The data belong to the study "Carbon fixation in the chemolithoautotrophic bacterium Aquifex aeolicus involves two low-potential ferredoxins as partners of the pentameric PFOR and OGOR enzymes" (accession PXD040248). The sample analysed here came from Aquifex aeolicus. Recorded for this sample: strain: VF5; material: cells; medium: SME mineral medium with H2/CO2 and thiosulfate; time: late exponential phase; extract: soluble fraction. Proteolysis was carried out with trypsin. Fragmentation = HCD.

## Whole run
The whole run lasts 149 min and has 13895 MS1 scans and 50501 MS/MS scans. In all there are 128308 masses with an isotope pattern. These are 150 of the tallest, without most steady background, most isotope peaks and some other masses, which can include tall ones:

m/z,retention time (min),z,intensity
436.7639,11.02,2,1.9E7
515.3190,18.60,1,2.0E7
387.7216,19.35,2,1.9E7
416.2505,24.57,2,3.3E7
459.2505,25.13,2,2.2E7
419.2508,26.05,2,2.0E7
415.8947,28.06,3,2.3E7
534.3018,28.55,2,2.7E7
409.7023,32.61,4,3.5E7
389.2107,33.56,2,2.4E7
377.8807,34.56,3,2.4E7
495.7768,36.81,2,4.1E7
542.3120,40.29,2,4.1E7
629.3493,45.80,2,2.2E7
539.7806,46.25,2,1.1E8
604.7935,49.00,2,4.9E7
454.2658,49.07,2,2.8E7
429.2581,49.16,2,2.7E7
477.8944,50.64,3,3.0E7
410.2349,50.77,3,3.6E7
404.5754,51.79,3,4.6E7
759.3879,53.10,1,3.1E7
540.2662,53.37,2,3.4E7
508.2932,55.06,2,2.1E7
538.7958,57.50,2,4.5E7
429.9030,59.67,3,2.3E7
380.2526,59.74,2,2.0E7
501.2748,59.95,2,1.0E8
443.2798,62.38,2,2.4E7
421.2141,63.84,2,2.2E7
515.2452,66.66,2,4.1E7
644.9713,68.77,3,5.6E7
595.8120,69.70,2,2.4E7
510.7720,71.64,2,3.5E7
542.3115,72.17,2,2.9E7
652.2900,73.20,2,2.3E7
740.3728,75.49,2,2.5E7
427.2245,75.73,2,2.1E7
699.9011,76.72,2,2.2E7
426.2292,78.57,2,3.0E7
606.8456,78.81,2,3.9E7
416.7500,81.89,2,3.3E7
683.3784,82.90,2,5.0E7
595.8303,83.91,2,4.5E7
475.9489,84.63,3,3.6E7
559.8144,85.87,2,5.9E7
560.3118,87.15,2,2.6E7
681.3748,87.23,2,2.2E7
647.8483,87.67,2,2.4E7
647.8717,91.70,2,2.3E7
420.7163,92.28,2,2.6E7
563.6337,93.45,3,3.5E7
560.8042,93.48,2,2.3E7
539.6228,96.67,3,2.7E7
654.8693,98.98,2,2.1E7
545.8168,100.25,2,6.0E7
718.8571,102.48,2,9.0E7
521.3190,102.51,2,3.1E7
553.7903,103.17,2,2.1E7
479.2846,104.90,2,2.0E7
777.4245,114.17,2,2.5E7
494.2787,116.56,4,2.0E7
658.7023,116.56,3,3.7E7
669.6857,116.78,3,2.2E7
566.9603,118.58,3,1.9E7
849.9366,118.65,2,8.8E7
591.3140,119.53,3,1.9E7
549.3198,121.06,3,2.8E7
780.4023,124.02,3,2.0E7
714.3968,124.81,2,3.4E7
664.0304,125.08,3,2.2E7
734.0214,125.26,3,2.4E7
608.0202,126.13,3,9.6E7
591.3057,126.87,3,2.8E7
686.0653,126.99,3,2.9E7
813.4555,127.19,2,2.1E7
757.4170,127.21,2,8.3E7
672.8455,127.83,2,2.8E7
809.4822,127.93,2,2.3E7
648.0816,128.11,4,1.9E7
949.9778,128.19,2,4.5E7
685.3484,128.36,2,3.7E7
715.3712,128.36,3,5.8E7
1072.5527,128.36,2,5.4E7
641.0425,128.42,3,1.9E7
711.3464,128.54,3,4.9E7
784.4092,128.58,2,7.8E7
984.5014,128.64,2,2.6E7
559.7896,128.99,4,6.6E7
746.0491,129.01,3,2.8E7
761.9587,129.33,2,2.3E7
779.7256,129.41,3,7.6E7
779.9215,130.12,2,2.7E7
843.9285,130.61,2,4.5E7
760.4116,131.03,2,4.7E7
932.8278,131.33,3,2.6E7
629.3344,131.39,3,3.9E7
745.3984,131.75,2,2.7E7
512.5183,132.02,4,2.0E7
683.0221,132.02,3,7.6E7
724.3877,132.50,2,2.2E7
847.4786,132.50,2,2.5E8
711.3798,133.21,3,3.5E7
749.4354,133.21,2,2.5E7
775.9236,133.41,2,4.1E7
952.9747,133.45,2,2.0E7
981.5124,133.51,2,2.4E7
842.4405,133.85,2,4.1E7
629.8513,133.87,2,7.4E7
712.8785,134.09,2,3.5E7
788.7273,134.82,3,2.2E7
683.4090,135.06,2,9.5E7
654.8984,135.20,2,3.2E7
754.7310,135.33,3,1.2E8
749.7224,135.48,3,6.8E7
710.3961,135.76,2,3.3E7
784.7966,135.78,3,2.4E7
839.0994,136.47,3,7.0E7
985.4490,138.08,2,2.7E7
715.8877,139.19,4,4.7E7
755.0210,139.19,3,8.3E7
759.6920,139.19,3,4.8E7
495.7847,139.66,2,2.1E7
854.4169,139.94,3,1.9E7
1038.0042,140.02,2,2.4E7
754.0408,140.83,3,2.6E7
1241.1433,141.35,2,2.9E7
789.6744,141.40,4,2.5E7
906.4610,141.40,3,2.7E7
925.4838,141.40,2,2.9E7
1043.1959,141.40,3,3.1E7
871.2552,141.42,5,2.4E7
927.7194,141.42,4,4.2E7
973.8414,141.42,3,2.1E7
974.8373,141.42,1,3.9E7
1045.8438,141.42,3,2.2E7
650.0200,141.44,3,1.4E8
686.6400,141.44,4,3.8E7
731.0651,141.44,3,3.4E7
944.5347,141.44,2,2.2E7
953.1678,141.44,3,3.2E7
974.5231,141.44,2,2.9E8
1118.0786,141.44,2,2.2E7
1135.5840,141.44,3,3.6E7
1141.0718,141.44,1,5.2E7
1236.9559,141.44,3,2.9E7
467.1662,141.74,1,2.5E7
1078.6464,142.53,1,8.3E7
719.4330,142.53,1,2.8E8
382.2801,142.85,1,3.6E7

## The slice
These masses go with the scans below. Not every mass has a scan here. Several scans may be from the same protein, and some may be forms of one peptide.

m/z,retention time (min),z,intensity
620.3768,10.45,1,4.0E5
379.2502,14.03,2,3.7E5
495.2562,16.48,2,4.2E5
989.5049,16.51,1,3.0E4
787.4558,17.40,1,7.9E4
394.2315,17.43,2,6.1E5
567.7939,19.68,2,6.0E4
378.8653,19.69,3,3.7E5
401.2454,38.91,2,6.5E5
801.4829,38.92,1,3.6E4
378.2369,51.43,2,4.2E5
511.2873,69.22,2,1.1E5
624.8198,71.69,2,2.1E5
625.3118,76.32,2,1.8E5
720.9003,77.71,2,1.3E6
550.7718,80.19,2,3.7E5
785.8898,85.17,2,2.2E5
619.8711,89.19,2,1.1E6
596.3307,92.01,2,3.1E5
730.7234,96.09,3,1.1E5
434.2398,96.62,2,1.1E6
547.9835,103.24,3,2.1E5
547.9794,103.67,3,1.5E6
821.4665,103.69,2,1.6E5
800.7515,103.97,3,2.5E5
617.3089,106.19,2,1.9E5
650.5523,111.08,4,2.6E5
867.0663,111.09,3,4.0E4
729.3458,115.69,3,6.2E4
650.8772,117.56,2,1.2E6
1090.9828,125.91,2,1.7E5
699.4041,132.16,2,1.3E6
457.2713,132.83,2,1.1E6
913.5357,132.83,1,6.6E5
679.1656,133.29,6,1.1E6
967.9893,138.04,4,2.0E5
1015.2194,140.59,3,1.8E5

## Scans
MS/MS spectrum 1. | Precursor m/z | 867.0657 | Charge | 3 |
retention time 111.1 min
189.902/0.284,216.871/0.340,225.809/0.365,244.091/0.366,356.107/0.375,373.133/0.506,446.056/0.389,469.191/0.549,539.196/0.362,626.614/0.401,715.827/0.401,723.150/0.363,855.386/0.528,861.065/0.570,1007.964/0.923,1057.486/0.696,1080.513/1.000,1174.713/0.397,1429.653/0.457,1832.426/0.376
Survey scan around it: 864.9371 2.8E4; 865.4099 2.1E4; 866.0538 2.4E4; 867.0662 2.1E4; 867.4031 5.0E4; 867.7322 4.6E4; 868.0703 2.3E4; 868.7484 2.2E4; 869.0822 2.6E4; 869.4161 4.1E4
First choice: QDELVDLYGHPHDPNGIGSFC[Carbamidomethyl]TK
Conf.: probable, 90%
From: 4Fe-4S Mo/W bis-MGD-type domain-containing protein (aq_116, O66518)
Fragment annotation:
- 244.09: b_2
- 356.11: b_3-NH3
- 373.13: b_3
- 469.19: b_4-NH3
- 861.07: p-H2O³⁺
- 1007.96: y_18²⁺
- 1057.49: y_19²⁺
- 1080.51: y_10
- 1429.65: y_13

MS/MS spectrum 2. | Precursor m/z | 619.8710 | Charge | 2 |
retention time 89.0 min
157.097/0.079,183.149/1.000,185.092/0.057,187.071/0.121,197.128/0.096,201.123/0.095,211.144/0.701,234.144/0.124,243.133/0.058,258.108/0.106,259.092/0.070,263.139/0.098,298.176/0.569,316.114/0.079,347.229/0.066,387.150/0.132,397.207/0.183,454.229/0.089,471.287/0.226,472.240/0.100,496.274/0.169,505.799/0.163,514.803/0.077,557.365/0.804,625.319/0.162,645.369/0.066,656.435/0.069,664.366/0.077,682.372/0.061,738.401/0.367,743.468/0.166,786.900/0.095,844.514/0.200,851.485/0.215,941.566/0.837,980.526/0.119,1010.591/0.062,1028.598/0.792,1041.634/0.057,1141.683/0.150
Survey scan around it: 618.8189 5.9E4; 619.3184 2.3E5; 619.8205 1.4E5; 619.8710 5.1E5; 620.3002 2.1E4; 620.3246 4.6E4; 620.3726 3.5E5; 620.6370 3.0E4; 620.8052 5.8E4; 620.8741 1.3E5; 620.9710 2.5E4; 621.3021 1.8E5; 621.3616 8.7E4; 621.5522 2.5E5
First choice: PLSPTSVPLTVK
Conf.: confident, 99%
From: 4Fe-4S Mo/W bis-MGD-type domain-containing protein (aq_116, O66518)
Fragment annotation:
- 157.10: SP-CO internal
- 183.15: a_2
- 185.09: SP internal
- 197.13: VP internal
- 201.12: LS internal
- 211.14: b_2
- 298.18: b_3
- 347.23: y_3
- 471.29: y_9²⁺
- 496.27: b_5
- 505.80: y_10-H2O²⁺
- 514.80: y_10²⁺
- 557.37: y_5
- 656.44: y_6
- 664.37: b_7-H2O
- 682.37: b_7
- 743.47: y_7
- 844.51: y_8
- 941.57: y_9
- 1010.59: y_10-H2O
- 1028.60: y_10
- 1141.68: y_11

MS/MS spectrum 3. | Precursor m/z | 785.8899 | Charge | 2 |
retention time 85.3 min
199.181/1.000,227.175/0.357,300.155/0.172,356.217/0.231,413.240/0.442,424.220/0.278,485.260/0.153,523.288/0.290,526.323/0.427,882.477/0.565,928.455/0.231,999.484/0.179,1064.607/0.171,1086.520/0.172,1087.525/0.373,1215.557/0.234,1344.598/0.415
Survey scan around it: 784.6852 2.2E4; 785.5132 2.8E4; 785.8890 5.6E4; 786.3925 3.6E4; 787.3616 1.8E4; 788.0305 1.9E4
First choice: LIEESAQNYVNYK
Conf.: confident, 99%
From: Gamma carbonic anhydrase family protein (aq_1660, O67576)
Fragment annotation:
- 199.18: a_2
- 227.18: b_2
- 356.22: b_3
- 424.22: y_3
- 485.26: b_4
- 523.29: y_4
- 928.46: y_7
- 999.48: y_8
- 1086.52: y_9
- 1215.56: y_10
- 1344.60: y_11

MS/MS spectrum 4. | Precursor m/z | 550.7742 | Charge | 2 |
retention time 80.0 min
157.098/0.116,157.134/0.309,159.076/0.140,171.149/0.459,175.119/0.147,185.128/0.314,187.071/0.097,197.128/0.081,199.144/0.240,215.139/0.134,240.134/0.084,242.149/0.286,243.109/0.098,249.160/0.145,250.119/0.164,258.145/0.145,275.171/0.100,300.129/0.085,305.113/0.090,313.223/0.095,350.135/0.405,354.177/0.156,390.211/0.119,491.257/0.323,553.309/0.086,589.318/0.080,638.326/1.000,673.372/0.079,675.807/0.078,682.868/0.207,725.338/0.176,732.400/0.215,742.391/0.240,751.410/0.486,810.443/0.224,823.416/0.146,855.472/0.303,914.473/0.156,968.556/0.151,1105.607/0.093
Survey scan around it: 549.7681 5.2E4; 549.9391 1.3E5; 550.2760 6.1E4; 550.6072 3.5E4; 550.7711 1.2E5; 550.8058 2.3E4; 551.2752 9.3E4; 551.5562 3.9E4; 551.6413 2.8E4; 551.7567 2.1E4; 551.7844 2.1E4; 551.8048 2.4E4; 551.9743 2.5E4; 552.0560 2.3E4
First choice: DAYIFTAGSR
Conf.: confident, 99%
From: 4Fe-4S Mo/W bis-MGD-type domain-containing protein (aq_116, O66518)
Fragment annotation:
- 159.08: a_2
- 175.12: y_1
- 187.07: b_2
- 350.14: b_3
- 390.21: y_4
- 491.26: y_5
- 638.33: y_6
- 751.41: y_7
- 914.47: y_8

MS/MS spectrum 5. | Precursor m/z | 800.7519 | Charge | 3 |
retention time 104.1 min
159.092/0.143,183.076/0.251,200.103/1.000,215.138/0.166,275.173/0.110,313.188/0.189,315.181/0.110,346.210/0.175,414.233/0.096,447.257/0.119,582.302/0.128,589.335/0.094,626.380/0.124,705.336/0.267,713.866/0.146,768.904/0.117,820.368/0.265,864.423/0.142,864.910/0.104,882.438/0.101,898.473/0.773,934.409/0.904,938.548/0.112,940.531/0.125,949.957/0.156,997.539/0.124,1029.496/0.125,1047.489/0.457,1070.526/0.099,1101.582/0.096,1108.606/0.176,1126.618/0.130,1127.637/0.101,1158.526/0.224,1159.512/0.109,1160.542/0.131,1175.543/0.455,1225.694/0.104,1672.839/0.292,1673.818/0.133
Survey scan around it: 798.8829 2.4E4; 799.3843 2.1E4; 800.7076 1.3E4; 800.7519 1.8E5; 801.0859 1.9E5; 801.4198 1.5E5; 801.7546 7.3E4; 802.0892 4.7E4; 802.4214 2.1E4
First choice: AQITWKPISTVQINDEETAQK
Conf.: confident, 99%
From: Probable transcriptional regulatory protein aq_1575 (aq_1575, O67517)
Fragment annotation:
- 159.09: imm. W
- 183.08: b_2-NH3
- 200.10: b_2
- 215.14: IT internal
- 275.17: y_2
- 313.19: b_3
- 315.18: WK internal
- 346.21: y_3
- 414.23: b_4
- 447.26: y_4
- 582.30: b_5-H2O
- 705.34: y_6
- 820.37: y_7
- 934.41: y_8
- 938.55: b_8
- 1029.50: y_9-H2O
- 1047.49: y_9
- 1108.61: b_10-H2O
- 1126.62: b_10
- 1158.53: y_10-NH3
- 1175.54: y_10
- 1225.69: b_11
- 1672.84: y_15

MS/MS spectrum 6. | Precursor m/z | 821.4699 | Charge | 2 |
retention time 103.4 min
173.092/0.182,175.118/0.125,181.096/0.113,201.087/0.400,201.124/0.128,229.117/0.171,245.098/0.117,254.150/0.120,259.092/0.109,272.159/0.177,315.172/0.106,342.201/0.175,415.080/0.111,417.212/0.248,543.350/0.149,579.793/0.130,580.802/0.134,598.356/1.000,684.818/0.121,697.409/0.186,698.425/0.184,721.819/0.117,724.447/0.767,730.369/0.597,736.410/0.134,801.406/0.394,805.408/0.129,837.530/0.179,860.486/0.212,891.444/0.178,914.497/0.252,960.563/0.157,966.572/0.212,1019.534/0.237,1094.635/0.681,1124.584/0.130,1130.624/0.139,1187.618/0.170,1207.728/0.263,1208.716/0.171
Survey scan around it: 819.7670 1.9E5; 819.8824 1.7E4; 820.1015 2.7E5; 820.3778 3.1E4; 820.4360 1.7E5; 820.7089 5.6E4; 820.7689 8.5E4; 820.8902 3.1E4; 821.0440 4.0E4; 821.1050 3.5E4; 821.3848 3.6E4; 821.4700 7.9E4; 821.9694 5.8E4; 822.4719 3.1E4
First choice: GITYIQEIPKNPLR
Conf.: confident, 99%
From: 4Fe-4S Mo/W bis-MGD-type domain-containing protein (aq_116, O66518)
Fragment annotation:
- 175.12: y_1
- 254.15: b_3-H2O
- 272.16: b_3
- 417.21: b_4-H2O
- 724.45: y_6
- 736.41: y_12²⁺
- 805.41: b_7
- 837.53: y_7
- 966.57: y_8
- 1094.64: y_9
- 1207.73: y_10

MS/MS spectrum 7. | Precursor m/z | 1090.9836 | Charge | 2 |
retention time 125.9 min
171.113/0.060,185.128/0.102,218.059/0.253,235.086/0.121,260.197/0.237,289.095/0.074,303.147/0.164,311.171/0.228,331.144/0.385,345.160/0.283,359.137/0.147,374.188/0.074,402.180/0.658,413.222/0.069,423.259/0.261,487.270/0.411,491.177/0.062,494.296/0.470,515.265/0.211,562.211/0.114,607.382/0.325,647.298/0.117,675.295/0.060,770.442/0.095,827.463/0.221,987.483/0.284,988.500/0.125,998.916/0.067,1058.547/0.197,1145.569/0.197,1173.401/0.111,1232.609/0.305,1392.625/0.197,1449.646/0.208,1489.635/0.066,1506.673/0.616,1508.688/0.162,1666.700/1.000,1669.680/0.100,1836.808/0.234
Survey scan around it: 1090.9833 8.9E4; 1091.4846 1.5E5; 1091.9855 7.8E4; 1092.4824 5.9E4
First choice: ALC[Carbamidomethyl]GIC[Carbamidomethyl]GGC[Carbamidomethyl]SSAC[Carbamidomethyl]GYIAYLK
Conf.: confident, 99%
From: 4Fe-4S Mo/W bis-MGD-type domain-containing protein (aq_116, O66518)
Fragment annotation:
- 171.11: GI internal
- 185.13: b_2
- 218.06: C[Carbamidomethyl]G internal
- 260.20: y_2
- 289.10: AC[Carbamidomethyl]G internal
- 331.14: LC[Carbamidomethyl]G internal
- 345.16: b_3
- 374.19: a_4
- 402.18: b_4
- 423.26: y_3
- 487.27: a_5
- 491.18: C[Carbamidomethyl]GIC[Carbamidomethyl] internal
- 494.30: y_4
- 515.27: b_5
- 607.38: y_5
- 647.30: a_6
- 675.30: b_6
- 770.44: y_6
- 827.46: y_7
- 987.48: y_8
- 998.92: y_18²⁺
- 1058.55: y_9
- 1145.57: y_10
- 1232.61: y_11
- 1392.63: y_12
- 1449.65: y_13
- 1489.64: y_14-NH3
- 1506.67: y_14
- 1666.70: y_15
- 1669.68: b_16-H2O
- 1836.81: y_17

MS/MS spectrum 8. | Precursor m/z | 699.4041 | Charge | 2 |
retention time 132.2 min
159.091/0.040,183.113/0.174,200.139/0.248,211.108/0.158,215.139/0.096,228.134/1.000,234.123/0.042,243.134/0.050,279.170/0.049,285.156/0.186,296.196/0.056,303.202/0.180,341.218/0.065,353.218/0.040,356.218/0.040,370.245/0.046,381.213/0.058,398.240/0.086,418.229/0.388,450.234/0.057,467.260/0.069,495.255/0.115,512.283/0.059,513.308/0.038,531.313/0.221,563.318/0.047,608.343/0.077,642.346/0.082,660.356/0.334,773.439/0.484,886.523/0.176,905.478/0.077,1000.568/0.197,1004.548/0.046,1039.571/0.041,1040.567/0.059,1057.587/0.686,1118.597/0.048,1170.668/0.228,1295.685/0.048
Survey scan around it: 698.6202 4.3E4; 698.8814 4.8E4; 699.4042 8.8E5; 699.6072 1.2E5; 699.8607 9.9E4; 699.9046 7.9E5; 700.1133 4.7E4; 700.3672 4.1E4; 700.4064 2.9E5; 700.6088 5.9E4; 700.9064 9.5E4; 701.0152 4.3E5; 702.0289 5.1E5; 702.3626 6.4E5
First choice: LNIGNLIEIN[Deamidated]GVK
Conf.: confident, 99%
From: 4Fe-4S Mo/W bis-MGD-type domain-containing protein (aq_116, O66518)
Fragment annotation:
- 200.14: a_2
- 211.11: b_2-NH3
- 215.14: IE-CO internal
- 228.13: b_2
- 243.13: IE internal
- 285.16: NIG internal
- 303.20: y_3
- 341.22: b_3
- 356.22: LIE internal
- 370.25: a_4
- 381.21: b_4-NH3
- 398.24: b_4
- 418.23: y_4
- 495.26: b_5-NH3
- 512.28: b_5
- 531.31: y_5
- 608.34: b_6-NH3
- 642.35: y_6-H2O
- 660.36: y_6
- 773.44: y_7
- 886.52: y_8
- 1000.57: y_9
- 1039.57: y_10-H2O
- 1040.57: y_10-NH3
- 1057.59: y_10
- 1170.67: y_11

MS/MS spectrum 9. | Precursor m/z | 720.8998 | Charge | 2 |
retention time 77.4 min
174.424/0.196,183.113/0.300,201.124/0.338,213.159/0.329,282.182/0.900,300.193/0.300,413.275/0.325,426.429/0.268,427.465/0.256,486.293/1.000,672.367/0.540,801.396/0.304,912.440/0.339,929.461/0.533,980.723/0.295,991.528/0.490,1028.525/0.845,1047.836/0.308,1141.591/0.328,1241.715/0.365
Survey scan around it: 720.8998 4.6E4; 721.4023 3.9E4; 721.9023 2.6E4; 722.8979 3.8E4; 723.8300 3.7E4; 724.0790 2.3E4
First choice: VTVIVQEGEPIEK
Conf.: confident, 99%
From: Small ribosomal subunit protein bS21 (rpsU, O67028)
Fragment annotation:
- 183.11: b_2-H2O
- 201.12: b_2
- 213.16: VI internal
- 282.18: b_3-H2O
- 300.19: b_3
- 413.28: b_4
- 486.29: y_4
- 672.37: y_6
- 801.40: y_7
- 912.44: y_8-NH3
- 929.46: y_8
- 1028.53: y_9

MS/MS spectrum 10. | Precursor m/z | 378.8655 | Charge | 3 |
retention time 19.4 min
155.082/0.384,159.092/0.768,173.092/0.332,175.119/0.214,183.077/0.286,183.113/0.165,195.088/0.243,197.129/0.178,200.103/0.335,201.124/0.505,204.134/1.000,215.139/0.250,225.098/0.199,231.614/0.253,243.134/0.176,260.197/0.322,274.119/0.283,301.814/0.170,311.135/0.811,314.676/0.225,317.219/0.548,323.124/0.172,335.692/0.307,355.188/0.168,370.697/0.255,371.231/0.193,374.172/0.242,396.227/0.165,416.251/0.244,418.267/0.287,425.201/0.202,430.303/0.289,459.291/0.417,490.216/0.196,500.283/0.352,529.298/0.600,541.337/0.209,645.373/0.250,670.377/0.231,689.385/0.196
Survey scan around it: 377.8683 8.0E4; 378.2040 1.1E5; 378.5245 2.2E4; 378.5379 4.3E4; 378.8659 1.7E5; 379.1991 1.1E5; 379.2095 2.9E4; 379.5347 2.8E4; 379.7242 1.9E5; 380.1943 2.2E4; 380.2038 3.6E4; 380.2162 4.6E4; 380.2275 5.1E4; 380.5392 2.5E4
First choice: AGHSHWAQIK
Conf.: probable, 90%
From: Probable transcriptional regulatory protein aq_1575 (aq_1575, O67517)
Fragment annotation:
- 159.09: imm. W
- 260.20: y_2
- 314.68: y_5-NH3²⁺
- 355.19: y_9³⁺
- 371.23: y_3-NH3
- 374.17: b_7²⁺
- 459.29: y_4
- 490.22: b_5
- 645.37: y_5

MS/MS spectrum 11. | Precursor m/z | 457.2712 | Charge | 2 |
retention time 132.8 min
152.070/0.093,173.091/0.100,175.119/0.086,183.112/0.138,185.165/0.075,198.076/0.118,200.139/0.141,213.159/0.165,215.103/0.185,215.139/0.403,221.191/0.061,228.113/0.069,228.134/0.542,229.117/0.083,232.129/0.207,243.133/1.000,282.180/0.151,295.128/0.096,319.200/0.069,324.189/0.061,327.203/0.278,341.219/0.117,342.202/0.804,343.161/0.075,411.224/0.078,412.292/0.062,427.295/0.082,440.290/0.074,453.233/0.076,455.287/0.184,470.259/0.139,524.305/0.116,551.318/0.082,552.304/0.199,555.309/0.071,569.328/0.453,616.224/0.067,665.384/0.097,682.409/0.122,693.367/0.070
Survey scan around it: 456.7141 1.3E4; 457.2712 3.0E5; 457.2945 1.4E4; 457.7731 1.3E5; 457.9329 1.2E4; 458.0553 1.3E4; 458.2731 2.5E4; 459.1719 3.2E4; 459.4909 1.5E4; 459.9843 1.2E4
First choice: LEVLNLNV
Conf.: confident, 99%
From: 4Fe-4S Mo/W bis-MGD-type domain-containing protein (aq_116, O66518)
Fragment annotation:
- 185.17: VL-CO internal
- 200.14: LN-CO internal
- 213.16: VL internal
- 215.10: y_2-NH3
- 215.14: a_2
- 228.13: LN internal
- 229.12: EV internal
- 232.13: y_2
- 243.13: b_2
- 324.19: b_3-H2O
- 327.20: y_3-H2O
- 341.22: LNL internal
- 342.20: b_3
- 455.29: b_4
- 551.32: b_5-H2O
- 552.30: b_5-NH3
- 555.31: y_5-NH3
- 569.33: b_5
- 665.38: b_6-NH3
- 682.41: b_6

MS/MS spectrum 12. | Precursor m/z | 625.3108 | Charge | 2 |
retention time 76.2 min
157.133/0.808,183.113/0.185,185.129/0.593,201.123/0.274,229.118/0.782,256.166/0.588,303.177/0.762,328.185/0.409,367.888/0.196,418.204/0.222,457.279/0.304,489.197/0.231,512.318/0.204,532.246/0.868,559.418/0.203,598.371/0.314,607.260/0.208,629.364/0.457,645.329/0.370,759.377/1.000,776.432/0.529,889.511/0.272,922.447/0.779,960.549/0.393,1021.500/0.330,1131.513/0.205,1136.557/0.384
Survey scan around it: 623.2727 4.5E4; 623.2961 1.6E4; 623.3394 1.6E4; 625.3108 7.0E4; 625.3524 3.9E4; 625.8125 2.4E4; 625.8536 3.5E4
First choice: IDVYNINN[Deamidated]GAR
Conf.: confident, 99%
From: Aspartate 1-decarboxylase (panD, O66773)
Fragment annotation:
- 201.12: a_2
- 229.12: b_2
- 303.18: y_3
- 328.19: b_3
- 418.20: y_4
- 532.25: y_5
- 645.33: y_6
- 759.38: y_7
- 922.45: y_8
- 1021.50: y_9

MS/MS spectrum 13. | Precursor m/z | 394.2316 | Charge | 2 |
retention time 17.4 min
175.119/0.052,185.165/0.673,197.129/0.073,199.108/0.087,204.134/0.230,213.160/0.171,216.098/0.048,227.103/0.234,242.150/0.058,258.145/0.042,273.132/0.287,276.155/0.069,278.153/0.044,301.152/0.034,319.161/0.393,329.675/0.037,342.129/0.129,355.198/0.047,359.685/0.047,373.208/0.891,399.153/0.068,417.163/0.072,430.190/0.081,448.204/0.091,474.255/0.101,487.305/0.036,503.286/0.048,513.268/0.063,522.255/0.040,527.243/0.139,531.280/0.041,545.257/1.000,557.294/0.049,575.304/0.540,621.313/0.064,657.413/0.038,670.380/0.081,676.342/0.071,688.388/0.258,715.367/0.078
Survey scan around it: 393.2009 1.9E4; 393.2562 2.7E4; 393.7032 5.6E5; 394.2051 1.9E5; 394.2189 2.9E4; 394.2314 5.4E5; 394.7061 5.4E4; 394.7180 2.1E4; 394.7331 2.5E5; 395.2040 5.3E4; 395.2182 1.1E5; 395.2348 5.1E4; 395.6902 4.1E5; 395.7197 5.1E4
First choice: VLTTPEK
Conf.: confident, 99%
From: 4Fe-4S Mo/W bis-MGD-type domain-containing protein (aq_116, O66518)
Fragment annotation:
- 185.17: a_2
- 199.11: TP internal
- 213.16: b_2
- 227.10: PE internal
- 258.15: y_2-H2O
- 276.16: y_2
- 355.20: y_3-H2O
- 373.21: y_3
- 474.26: y_4
- 557.29: y_5-H2O
- 575.30: y_5
- 670.38: y_6-H2O
- 688.39: y_6

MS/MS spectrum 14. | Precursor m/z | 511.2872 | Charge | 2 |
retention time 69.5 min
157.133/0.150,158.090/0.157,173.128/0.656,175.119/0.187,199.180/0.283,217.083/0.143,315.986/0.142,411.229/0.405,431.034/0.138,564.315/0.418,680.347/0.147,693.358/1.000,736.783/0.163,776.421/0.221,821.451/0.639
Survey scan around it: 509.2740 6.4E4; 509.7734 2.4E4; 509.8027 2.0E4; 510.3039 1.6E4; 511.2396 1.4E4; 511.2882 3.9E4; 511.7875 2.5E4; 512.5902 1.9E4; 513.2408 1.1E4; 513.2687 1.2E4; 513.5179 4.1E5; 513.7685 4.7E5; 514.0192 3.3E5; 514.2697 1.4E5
First choice: SLKEFLER
Conf.: confident, 99%
From: 4Fe-4S Mo/W bis-MGD-type domain-containing protein (aq_116, O66518)
Fragment annotation:
- 158.09: y_1-NH3
- 173.13: a_2
- 175.12: y_1
- 411.23: y_6²⁺
- 564.32: y_4
- 693.36: y_5
- 821.45: y_6

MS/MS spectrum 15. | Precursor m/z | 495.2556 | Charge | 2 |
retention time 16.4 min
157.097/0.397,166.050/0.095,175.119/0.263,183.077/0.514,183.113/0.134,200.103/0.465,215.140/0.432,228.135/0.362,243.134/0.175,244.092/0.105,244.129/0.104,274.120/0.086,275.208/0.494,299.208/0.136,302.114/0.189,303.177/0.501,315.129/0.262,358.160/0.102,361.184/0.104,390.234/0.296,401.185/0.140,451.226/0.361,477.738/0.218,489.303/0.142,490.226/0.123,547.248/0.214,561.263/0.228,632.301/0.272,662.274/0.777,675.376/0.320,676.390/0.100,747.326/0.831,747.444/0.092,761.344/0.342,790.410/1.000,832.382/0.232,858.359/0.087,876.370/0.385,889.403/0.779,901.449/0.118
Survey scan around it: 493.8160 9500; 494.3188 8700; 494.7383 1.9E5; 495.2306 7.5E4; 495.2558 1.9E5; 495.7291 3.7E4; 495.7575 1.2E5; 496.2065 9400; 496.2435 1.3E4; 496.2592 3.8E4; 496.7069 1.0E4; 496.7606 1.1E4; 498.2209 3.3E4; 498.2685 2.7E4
First choice: AQDWVDKK
Conf.: confident, 99%
From: 4Fe-4S Mo/W bis-MGD-type domain-containing protein (aq_116, O66518)
Fragment annotation:
- 183.08: b_2-NH3
- 200.10: b_2
- 275.21: y_2
- 315.13: b_3
- 390.23: y_3
- 401.19: DWV internal
- 451.23: y_7-NH3²⁺
- 489.30: y_4
- 675.38: y_5
- 790.41: y_6
- 901.45: y_7-NH3
Probable co-eluting peptide: VGAVDEDQR/2 at m/z 494.74, with b_2 157.10, y_1 175.12, b_3 228.14, y_2 303.18, y_4 547.25, y_5 662.27, y_6 761.34, y_7 832.38, y_8 889.40

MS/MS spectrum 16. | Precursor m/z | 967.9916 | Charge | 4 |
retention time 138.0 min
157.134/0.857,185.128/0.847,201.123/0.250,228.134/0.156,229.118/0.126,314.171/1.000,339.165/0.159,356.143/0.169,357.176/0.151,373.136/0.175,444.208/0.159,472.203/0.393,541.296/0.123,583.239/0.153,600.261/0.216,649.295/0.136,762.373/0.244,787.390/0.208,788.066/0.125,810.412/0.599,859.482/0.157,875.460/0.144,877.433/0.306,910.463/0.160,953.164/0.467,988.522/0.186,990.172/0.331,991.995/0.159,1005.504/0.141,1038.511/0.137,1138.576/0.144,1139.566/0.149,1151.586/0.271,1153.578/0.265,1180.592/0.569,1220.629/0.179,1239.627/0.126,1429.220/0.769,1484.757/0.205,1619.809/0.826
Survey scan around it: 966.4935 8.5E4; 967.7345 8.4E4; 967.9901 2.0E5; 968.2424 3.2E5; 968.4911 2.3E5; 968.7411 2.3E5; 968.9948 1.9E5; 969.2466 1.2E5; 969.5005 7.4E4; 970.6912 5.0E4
First choice: AIEVGAEDVQPGEEVHIIYTVPEELYEVKENLEK
Conf.: probable, 90%
From: Probable transcriptional regulatory protein aq_1575 (aq_1575, O67517)
Fragment annotation:
- 157.13: a_2
- 185.13: b_2
- 201.12: TV internal
- 228.13: VQ internal
- 229.12: EV internal
- 314.17: b_3
- 339.17: ENL-H2O internal
- 356.14: PEE internal
- 357.18: ENL internal
- 373.14: GAED internal
- 472.20: EDVQ internal
- 541.30: b_6
- 649.30: PGEEVH internal
- 810.41: y_13²⁺
- 859.48: y_7
- 910.46: y_15²⁺
- 988.52: y_8
- 992.00: y_16²⁺
- 1151.59: y_9
- 1429.22: y_24²⁺
- 1619.81: y_13

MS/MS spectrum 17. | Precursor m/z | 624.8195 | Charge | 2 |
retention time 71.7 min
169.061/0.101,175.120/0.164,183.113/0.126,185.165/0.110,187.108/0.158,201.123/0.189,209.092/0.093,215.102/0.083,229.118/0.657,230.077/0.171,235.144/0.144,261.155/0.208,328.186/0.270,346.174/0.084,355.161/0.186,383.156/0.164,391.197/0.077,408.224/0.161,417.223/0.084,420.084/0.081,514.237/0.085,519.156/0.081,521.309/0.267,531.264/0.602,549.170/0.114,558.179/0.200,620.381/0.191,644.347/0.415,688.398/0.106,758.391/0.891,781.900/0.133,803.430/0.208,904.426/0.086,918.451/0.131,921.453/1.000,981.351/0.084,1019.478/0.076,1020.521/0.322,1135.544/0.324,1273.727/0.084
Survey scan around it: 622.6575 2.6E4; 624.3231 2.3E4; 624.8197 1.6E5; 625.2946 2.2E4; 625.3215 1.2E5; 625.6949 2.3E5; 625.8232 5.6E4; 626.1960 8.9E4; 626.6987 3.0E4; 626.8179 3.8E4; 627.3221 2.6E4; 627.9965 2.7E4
Compared with scan 12, this peptide measures about 0.98 Da lighter. The peaks in common include that scan's b_2 and b_3. Shifted by that mass: that scan's y_4 to 417.22, y_5 to 531.26, y_6 to 644.35, y_7 to 758.39, y_8 to 921.45.
First choice: IDVYNINNGAR
Conf.: confident, 99%
From: Aspartate 1-decarboxylase (panD, O66773)
Fragment annotation:
- 175.12: y_1
- 187.11: DV-CO internal
- 201.12: a_2
- 215.10: DV internal
- 229.12: b_2
- 328.19: b_3
- 391.20: YNI internal
- 417.22: y_4
- 514.24: y_5-NH3
- 531.26: y_5
- 644.35: y_6
- 758.39: y_7
- 904.43: y_8-NH3
- 921.45: y_8
- 1020.52: y_9
- 1135.54: y_10

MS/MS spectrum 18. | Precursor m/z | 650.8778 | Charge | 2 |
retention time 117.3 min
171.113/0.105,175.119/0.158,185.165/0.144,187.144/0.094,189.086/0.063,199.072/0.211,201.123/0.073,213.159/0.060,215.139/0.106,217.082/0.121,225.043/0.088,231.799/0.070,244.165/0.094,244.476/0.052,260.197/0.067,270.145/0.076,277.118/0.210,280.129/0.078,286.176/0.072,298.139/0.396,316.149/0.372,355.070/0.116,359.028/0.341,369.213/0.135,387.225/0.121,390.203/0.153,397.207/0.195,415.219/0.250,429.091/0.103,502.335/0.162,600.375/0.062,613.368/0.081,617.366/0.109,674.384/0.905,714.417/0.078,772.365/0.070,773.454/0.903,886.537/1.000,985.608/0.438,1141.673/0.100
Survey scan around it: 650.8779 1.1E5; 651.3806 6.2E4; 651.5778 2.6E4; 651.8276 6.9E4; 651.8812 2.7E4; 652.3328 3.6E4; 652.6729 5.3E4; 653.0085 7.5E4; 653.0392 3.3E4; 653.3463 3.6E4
First choice: ESVVIVGDTLLR
Conf.: confident, 99%
From: 4Fe-4S Mo/W bis-MGD-type domain-containing protein (aq_116, O66518)
Fragment annotation:
- 175.12: y_1
- 185.17: VI-CO internal
- 187.14: TL-CO internal
- 189.09: a_2
- 199.07: b_2-H2O
- 213.16: VI internal
- 215.14: TL internal
- 217.08: b_2
- 286.18: SVV internal
- 298.14: b_3-H2O
- 316.15: b_3
- 387.23: y_7²⁺
- 397.21: b_4-H2O
- 415.22: b_4
- 502.34: y_4
- 617.37: y_5
- 674.38: y_6
- 773.45: y_7
- 886.54: y_8
- 985.61: y_9

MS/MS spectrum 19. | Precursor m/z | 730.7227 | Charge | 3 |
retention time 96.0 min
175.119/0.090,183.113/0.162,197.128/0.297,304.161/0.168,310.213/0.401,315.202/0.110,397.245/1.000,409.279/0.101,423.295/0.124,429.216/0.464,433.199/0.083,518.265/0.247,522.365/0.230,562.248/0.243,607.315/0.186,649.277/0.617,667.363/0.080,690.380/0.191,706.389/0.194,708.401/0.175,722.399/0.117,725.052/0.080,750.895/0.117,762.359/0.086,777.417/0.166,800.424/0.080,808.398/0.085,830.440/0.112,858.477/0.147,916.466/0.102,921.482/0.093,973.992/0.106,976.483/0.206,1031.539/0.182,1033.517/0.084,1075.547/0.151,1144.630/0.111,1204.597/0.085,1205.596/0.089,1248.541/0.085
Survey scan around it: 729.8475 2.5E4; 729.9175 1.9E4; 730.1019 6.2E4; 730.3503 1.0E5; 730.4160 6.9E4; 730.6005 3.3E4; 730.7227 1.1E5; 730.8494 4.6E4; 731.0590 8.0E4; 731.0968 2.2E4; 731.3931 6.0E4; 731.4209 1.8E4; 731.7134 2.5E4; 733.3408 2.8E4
First choice: KGYIEVPAKEVSEEELLEK
Conf.: probable, 90%
From: Probable transcriptional regulatory protein aq_1575 (aq_1575, O67517)
Fragment annotation:
- 690.38: b_6
- 725.05: p-NH3³⁺
- 750.90: y_13²⁺
- 800.42: y_14²⁺
- 858.48: b_8
- 921.48: y_16²⁺
- 976.48: y_8
- 1031.54: y_18²⁺
- 1075.55: y_9
- 1204.60: y_10
- 1205.60: y_10 M+1

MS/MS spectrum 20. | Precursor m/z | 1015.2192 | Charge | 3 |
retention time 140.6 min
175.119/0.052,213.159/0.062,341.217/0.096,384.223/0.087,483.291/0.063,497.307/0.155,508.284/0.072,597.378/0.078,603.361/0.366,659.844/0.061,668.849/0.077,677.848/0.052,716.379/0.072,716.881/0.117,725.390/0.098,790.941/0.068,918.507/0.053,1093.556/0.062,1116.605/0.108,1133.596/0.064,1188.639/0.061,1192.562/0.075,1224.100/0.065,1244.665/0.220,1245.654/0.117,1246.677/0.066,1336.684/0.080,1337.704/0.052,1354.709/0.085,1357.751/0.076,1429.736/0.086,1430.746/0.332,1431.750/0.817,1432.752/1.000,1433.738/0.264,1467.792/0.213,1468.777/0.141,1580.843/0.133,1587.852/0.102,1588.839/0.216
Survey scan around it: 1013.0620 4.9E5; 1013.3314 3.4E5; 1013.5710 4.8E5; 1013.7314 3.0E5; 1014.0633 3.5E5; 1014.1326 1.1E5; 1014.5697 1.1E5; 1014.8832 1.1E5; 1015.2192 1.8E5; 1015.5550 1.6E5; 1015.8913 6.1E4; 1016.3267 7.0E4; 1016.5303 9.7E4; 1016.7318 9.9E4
First choice: unidentified

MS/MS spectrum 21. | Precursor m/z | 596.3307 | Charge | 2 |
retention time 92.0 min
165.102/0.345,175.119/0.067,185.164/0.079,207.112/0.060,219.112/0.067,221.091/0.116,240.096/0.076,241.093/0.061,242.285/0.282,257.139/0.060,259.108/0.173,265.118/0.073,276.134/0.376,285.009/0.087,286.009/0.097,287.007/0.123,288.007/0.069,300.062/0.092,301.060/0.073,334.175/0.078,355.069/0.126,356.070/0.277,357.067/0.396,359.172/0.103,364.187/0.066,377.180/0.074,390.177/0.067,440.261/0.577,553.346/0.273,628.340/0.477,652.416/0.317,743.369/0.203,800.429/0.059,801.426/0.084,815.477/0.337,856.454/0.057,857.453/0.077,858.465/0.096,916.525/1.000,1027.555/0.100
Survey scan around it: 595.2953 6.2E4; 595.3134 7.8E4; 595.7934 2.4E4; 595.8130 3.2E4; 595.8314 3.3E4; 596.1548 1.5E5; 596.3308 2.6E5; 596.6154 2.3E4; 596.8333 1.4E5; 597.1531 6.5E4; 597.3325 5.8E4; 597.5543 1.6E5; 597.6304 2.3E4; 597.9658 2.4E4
First choice: FQTYVIPAPR
Conf.: confident, 99%
From: Aspartate 1-decarboxylase (panD, O66773)
Fragment annotation:
- 175.12: y_1
- 259.11: b_2-NH3
- 265.12: TY internal
- 276.13: b_2
- 359.17: b_3-H2O
- 364.19: TYV internal
- 377.18: b_3
- 440.26: y_4
- 553.35: y_5
- 652.42: y_6
- 815.48: y_7
- 916.53: y_8
- 1027.56: y_9-NH3

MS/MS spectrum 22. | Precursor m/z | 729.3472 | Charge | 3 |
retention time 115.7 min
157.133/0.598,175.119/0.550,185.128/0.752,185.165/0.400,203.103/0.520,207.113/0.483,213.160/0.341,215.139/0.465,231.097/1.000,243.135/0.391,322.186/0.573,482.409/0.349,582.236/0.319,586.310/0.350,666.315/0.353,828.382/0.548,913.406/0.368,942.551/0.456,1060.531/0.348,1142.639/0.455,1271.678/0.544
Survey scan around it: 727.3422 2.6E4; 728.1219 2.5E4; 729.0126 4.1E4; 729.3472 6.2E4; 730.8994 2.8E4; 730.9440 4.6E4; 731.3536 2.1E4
First choice: no peptide assigned

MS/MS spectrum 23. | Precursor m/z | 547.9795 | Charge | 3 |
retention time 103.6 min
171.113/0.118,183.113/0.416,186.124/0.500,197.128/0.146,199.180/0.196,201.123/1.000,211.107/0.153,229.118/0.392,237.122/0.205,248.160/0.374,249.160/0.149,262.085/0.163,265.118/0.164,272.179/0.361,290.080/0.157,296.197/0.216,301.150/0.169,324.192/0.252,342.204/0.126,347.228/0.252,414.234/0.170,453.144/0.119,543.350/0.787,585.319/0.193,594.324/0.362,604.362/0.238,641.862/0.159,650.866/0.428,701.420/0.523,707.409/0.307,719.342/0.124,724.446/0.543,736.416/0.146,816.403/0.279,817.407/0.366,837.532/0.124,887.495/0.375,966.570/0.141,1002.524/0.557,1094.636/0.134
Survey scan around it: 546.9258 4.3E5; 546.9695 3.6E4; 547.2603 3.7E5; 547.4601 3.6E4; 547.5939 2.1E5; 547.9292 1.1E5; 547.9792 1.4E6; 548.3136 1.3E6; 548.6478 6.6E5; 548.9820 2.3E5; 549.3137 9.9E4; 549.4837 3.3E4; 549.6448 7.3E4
The same neutral mass as scan 6, in a different charge state and at about the same time. The peaks in common include that scan's y_6, y_7, y_8, y_9 and y_12²⁺.
First choice: GITYIQEIPKNPLR
Conf.: probable, 90%
From: 4Fe-4S Mo/W bis-MGD-type domain-containing protein (aq_116, O66518)
Fragment annotation:
- 171.11: b_2
- 604.36: y_10²⁺
- 724.45: y_6
- 736.42: y_12²⁺
- 837.53: y_7
- 966.57: y_8
- 1094.64: y_9

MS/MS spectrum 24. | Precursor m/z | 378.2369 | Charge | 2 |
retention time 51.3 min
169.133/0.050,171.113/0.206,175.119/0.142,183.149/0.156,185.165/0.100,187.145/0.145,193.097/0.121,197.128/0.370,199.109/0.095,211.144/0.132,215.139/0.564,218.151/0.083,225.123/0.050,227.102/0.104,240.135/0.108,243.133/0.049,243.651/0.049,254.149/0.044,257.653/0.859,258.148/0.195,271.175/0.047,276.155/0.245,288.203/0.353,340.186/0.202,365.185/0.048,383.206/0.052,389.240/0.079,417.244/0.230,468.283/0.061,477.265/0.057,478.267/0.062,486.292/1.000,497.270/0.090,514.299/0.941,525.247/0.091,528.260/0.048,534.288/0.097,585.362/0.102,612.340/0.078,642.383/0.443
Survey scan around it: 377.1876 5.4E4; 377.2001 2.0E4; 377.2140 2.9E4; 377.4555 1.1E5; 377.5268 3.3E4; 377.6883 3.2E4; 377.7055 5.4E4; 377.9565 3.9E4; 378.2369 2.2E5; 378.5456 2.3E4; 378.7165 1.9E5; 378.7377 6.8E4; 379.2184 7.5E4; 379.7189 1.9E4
First choice: LGVPIEK
Conf.: confident, 98%
From: Probable transcriptional regulatory protein aq_1575 (aq_1575, O67517)
Fragment annotation:
- 171.11: b_2
- 243.65: y_4²⁺
- 254.15: GVP internal
- 258.15: y_2-H2O
- 276.16: y_2
- 340.19: PIE internal
- 389.24: y_3
- 468.28: y_4-H2O
- 486.29: y_4
- 585.36: y_5
- 642.38: y_6

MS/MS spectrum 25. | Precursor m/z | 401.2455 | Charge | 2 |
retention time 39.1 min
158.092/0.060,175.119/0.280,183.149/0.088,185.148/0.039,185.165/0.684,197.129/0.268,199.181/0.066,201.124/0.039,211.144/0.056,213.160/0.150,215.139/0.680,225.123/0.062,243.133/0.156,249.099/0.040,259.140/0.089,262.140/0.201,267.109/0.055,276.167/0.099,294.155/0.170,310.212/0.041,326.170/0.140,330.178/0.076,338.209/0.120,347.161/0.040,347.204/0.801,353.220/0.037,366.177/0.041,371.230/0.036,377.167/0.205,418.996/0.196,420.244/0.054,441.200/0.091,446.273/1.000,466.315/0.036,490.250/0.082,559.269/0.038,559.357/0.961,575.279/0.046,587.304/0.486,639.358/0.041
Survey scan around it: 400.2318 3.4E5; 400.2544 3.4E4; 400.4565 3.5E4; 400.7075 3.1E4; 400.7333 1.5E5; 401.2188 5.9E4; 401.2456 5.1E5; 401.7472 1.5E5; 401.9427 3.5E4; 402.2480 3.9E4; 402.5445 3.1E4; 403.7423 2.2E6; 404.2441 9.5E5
First choice: EIIVATR
Conf.: confident, 99%
From: Probable transcriptional regulatory protein aq_1575 (aq_1575, O67517)
Fragment annotation:
- 158.09: y_1-NH3
- 175.12: y_1
- 215.14: a_2
- 225.12: b_2-H2O
- 243.13: b_2
- 259.14: y_2-NH3
- 276.17: y_2
- 330.18: y_3-NH3
- 338.21: b_3-H2O
- 347.20: y_3
- 446.27: y_4
- 559.36: y_5
Probable co-eluting peptide: VIPIDDK/2 at m/z 400.23, with b_2 213.16, y_2 262.14, b_3 310.21, y_3 377.17, y_4 490.25, y_5 587.30

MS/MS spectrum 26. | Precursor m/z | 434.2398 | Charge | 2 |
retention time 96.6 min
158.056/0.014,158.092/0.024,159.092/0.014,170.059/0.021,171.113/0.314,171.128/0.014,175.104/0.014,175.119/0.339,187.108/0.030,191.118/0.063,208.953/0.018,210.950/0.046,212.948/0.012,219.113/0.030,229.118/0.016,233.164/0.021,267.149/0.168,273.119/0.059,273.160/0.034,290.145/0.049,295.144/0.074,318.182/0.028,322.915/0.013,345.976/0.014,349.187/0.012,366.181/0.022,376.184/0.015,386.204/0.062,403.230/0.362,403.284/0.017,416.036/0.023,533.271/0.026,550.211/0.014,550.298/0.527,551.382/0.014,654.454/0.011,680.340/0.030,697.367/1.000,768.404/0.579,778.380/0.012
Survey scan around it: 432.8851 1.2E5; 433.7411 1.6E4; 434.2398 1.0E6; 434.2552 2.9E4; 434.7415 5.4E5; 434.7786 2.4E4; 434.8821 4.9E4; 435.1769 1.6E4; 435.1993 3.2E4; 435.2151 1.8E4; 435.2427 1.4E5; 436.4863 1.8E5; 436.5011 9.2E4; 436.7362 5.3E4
First choice: VAFFLDR
Conf.: confident, 99%
From: 4Fe-4S Mo/W bis-MGD-type domain-containing protein (aq_116, O66518)
Fragment annotation:
- 158.09: y_1-NH3
- 171.11: b_2
- 175.12: y_1
- 191.12: AF-CO internal
- 219.11: AF internal
- 229.12: LD internal
- 267.15: FF-CO internal
- 273.12: y_2-NH3
- 290.15: y_2
- 295.14: FF internal
- 318.18: b_3
- 349.19: y_5²⁺
- 366.18: AFF internal
- 376.18: FLD internal
- 386.20: y_3-NH3
- 403.23: y_3
- 533.27: y_4-NH3
- 550.30: y_4
- 680.34: y_5-NH3
- 697.37: y_5
- 768.40: y_6

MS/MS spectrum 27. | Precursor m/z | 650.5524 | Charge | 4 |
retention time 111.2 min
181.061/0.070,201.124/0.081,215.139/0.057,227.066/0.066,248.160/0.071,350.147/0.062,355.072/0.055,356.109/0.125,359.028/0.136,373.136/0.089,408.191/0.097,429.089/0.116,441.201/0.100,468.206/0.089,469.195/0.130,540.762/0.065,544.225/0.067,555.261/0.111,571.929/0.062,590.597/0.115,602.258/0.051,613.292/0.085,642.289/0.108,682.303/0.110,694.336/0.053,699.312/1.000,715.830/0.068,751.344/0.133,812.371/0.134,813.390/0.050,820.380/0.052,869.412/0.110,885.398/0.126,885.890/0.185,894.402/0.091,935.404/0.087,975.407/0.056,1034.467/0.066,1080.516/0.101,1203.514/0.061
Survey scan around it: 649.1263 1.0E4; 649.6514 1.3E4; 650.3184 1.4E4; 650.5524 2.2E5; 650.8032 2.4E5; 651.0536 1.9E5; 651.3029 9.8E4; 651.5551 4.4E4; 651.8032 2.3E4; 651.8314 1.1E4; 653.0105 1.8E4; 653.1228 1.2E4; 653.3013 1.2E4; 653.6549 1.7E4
First choice: QDELVDLYGHPHDPNGIGSFC[Carbamidomethyl]TK
Conf.: confident, 99%
From: 4Fe-4S Mo/W bis-MGD-type domain-containing protein (aq_116, O66518)
Fragment annotation:
- 227.07: b_2-NH3
- 248.16: y_2
- 350.15: PHD internal
- 356.11: b_3-NH3
- 373.14: b_3
- 408.19: y_3
- 468.21: b_4-H2O
- 469.20: b_4-NH3
- 540.76: y_10²⁺
- 555.26: y_4
- 642.29: y_5
- 682.30: b_6-H2O
- 699.31: y_6
- 751.34: b_13-H2O²⁺
- 812.37: y_15²⁺
- 813.39: b_7
- 869.41: y_8
- 885.40: b_16-H2O²⁺
- 885.89: b_16-NH3²⁺
- 894.40: b_16²⁺
- 1080.52: y_10

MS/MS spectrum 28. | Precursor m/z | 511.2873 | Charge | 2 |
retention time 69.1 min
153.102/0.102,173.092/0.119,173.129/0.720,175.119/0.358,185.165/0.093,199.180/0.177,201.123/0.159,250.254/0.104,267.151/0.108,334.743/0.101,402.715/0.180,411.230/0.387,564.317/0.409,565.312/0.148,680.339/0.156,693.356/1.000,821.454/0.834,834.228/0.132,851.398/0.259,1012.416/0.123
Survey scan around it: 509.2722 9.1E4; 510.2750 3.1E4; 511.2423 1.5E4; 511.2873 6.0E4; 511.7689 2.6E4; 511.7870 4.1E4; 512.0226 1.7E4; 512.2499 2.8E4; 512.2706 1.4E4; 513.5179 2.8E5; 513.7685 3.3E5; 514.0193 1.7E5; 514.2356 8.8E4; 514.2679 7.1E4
Same precursor as scan 14 and at about the same time. The peaks in common include scan 14's y_1, y_4, y_5, y_6 and y_6²⁺.
First choice: SLKEFLER
Conf.: confident, 99%
From: 4Fe-4S Mo/W bis-MGD-type domain-containing protein (aq_116, O66518)
Fragment annotation:
- 173.13: a_2
- 175.12: y_1
- 201.12: b_2
- 402.72: y_6-NH3²⁺
- 411.23: y_6²⁺
- 564.32: y_4
- 693.36: y_5
- 821.45: y_6

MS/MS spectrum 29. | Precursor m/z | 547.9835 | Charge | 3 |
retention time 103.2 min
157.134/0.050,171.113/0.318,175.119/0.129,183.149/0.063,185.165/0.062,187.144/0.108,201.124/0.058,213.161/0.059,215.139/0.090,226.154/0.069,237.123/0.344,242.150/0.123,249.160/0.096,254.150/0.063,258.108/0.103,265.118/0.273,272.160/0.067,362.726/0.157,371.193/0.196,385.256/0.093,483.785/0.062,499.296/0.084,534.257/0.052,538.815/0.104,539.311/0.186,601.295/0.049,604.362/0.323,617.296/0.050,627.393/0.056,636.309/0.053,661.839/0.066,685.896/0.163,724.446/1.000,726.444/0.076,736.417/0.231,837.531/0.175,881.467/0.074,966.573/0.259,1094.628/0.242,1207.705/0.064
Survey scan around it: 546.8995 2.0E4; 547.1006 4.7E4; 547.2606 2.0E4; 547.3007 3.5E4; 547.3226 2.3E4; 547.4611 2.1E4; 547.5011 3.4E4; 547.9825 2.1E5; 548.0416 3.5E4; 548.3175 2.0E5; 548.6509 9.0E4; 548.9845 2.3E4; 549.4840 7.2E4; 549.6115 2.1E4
Same neutral mass as scan 6, in a different charge state and at about the same time. Shared peaks include that scan's b_3, y_1, y_6, y_7, y_8, y_9, y_10 and y_12²⁺.
First choice: GITYIQEIPKNPLR
Conf.: confident, 99%
From: 4Fe-4S Mo/W bis-MGD-type domain-containing protein (aq_116, O66518)
Fragment annotation:
- 171.11: b_2
- 175.12: y_1
- 187.14: IT-CO internal
- 215.14: IT internal
- 226.15: PK internal
- 237.12: TY-CO internal
- 242.15: IQ internal
- 254.15: b_3-H2O
- 258.11: QE internal
- 265.12: TY internal
- 272.16: b_3
- 362.73: y_6²⁺
- 371.19: IQE internal
- 385.26: y_3
- 483.79: y_8²⁺
- 499.30: y_4
- 534.26: YIQE internal
- 538.82: y_9-H2O²⁺
- 539.31: y_9-NH3²⁺
- 604.36: y_10²⁺
- 627.39: y_5
- 685.90: y_11²⁺
- 724.45: y_6
- 736.42: y_12²⁺
- 837.53: y_7
- 966.57: y_8
- 1094.63: y_9
- 1207.71: y_10

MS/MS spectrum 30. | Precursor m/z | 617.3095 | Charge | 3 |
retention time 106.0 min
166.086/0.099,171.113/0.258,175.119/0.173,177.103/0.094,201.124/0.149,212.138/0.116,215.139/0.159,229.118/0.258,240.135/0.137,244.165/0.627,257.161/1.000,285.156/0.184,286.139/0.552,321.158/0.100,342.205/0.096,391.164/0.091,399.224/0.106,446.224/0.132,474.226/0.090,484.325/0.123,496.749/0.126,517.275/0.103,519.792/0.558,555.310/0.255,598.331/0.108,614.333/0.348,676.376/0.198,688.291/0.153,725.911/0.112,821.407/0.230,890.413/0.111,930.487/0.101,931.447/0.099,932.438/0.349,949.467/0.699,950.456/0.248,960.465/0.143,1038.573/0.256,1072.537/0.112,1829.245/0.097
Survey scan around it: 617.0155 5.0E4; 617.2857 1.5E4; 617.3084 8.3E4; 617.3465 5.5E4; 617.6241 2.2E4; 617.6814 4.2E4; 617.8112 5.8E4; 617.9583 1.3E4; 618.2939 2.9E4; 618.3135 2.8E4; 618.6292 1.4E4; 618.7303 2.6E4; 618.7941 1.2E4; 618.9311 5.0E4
First choice: unidentified

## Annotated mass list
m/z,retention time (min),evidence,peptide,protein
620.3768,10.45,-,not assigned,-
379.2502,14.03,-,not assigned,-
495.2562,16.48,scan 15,AQDWVDKK,4Fe-4S Mo/W bis-MGD-type domain-containing protein (O66518)
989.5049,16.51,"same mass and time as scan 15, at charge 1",AQDWVDKK,4Fe-4S Mo/W bis-MGD-type domain-containing protein (O66518)
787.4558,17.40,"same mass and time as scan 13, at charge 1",VLTTPEK,4Fe-4S Mo/W bis-MGD-type domain-containing protein (O66518)
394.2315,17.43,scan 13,VLTTPEK,4Fe-4S Mo/W bis-MGD-type domain-containing protein (O66518)
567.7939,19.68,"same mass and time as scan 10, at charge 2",AGHSHWAQIK,aq_1575
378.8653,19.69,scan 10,AGHSHWAQIK,aq_1575
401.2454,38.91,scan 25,EIIVATR,aq_1575
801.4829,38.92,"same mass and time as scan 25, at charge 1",EIIVATR,aq_1575
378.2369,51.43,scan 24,LGVPIEK,aq_1575
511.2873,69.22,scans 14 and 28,SLKEFLER,4Fe-4S Mo/W bis-MGD-type domain-containing protein (O66518)
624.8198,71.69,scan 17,IDVYNINNGAR,panD
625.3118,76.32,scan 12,IDVYNINN[Deamidated]GAR,panD
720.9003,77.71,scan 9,VTVIVQEGEPIEK,rpsU
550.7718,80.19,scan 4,DAYIFTAGSR,4Fe-4S Mo/W bis-MGD-type domain-containing protein (O66518)
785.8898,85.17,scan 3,LIEESAQNYVNYK,Gamma carbonic anhydrase family protein (O67576)
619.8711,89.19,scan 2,PLSPTSVPLTVK,4Fe-4S Mo/W bis-MGD-type domain-containing protein (O66518)
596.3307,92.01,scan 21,FQTYVIPAPR,panD
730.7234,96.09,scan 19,KGYIEVPAKEVSEEELLEK,aq_1575
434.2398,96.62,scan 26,VAFFLDR,4Fe-4S Mo/W bis-MGD-type domain-containing protein (O66518)
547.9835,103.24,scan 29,GITYIQEIPKNPLR,4Fe-4S Mo/W bis-MGD-type domain-containing protein (O66518)
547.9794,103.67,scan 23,GITYIQEIPKNPLR,4Fe-4S Mo/W bis-MGD-type domain-containing protein (O66518)
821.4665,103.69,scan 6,GITYIQEIPKNPLR,4Fe-4S Mo/W bis-MGD-type domain-containing protein (O66518)
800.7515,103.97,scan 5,AQITWKPISTVQINDEETAQK,aq_1575
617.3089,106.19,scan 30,not assigned,-
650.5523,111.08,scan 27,QDELVDLYGHPHDPNGIGSFC[Carbamidomethyl]TK,4Fe-4S Mo/W bis-MGD-type domain-containing protein (O66518)
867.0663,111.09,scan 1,QDELVDLYGHPHDPNGIGSFC[Carbamidomethyl]TK,4Fe-4S Mo/W bis-MGD-type domain-containing protein (O66518)
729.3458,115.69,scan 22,not assigned,-
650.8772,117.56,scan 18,ESVVIVGDTLLR,4Fe-4S Mo/W bis-MGD-type domain-containing protein (O66518)
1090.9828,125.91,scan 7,ALC[Carbamidomethyl]GIC[Carbamidomethyl]GGC[Carbamidomethyl]SSAC[Carbamidomethyl]GYIAYLK,4Fe-4S Mo/W bis-MGD-type domain-containing protein (O66518)
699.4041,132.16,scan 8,LNIGNLIEIN[Deamidated]GVK,4Fe-4S Mo/W bis-MGD-type domain-containing protein (O66518)
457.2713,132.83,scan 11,LEVLNLNV,4Fe-4S Mo/W bis-MGD-type domain-containing protein (O66518)
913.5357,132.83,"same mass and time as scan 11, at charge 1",LEVLNLNV,4Fe-4S Mo/W bis-MGD-type domain-containing protein (O66518)
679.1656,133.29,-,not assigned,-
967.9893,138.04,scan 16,AIEVGAEDVQPGEEVHIIYTVPEELYEVKENLEK,aq_1575
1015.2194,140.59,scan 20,not assigned,-

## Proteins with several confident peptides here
- Scans 1, 2, 4, 6, 7, 8, 11, 13, 14, 15, 18, 23, 26, 27, 28 and 29: 12 peptides of 4Fe-4S Mo/W bis-MGD-type domain-containing protein (aq_116, O66518). These scans cover residues 2-13, 18-74, 106-112, 145-152, 179-188, 200-206, 233-244, 279-286, 458-470 and 513-520 of its 520 residues.
- Scans 5, 10, 16, 19, 24 and 25: 6 peptides of Probable transcriptional regulatory protein aq_1575 (aq_1575, O67517). These scans cover residues 2-11, 31-37 and 137-217 of its 249 residues.
- Scans 12, 17 and 21: 2 peptides of Aspartate 1-decarboxylase (panD, O66773). These scans cover residues 44-64 of its 124 residues.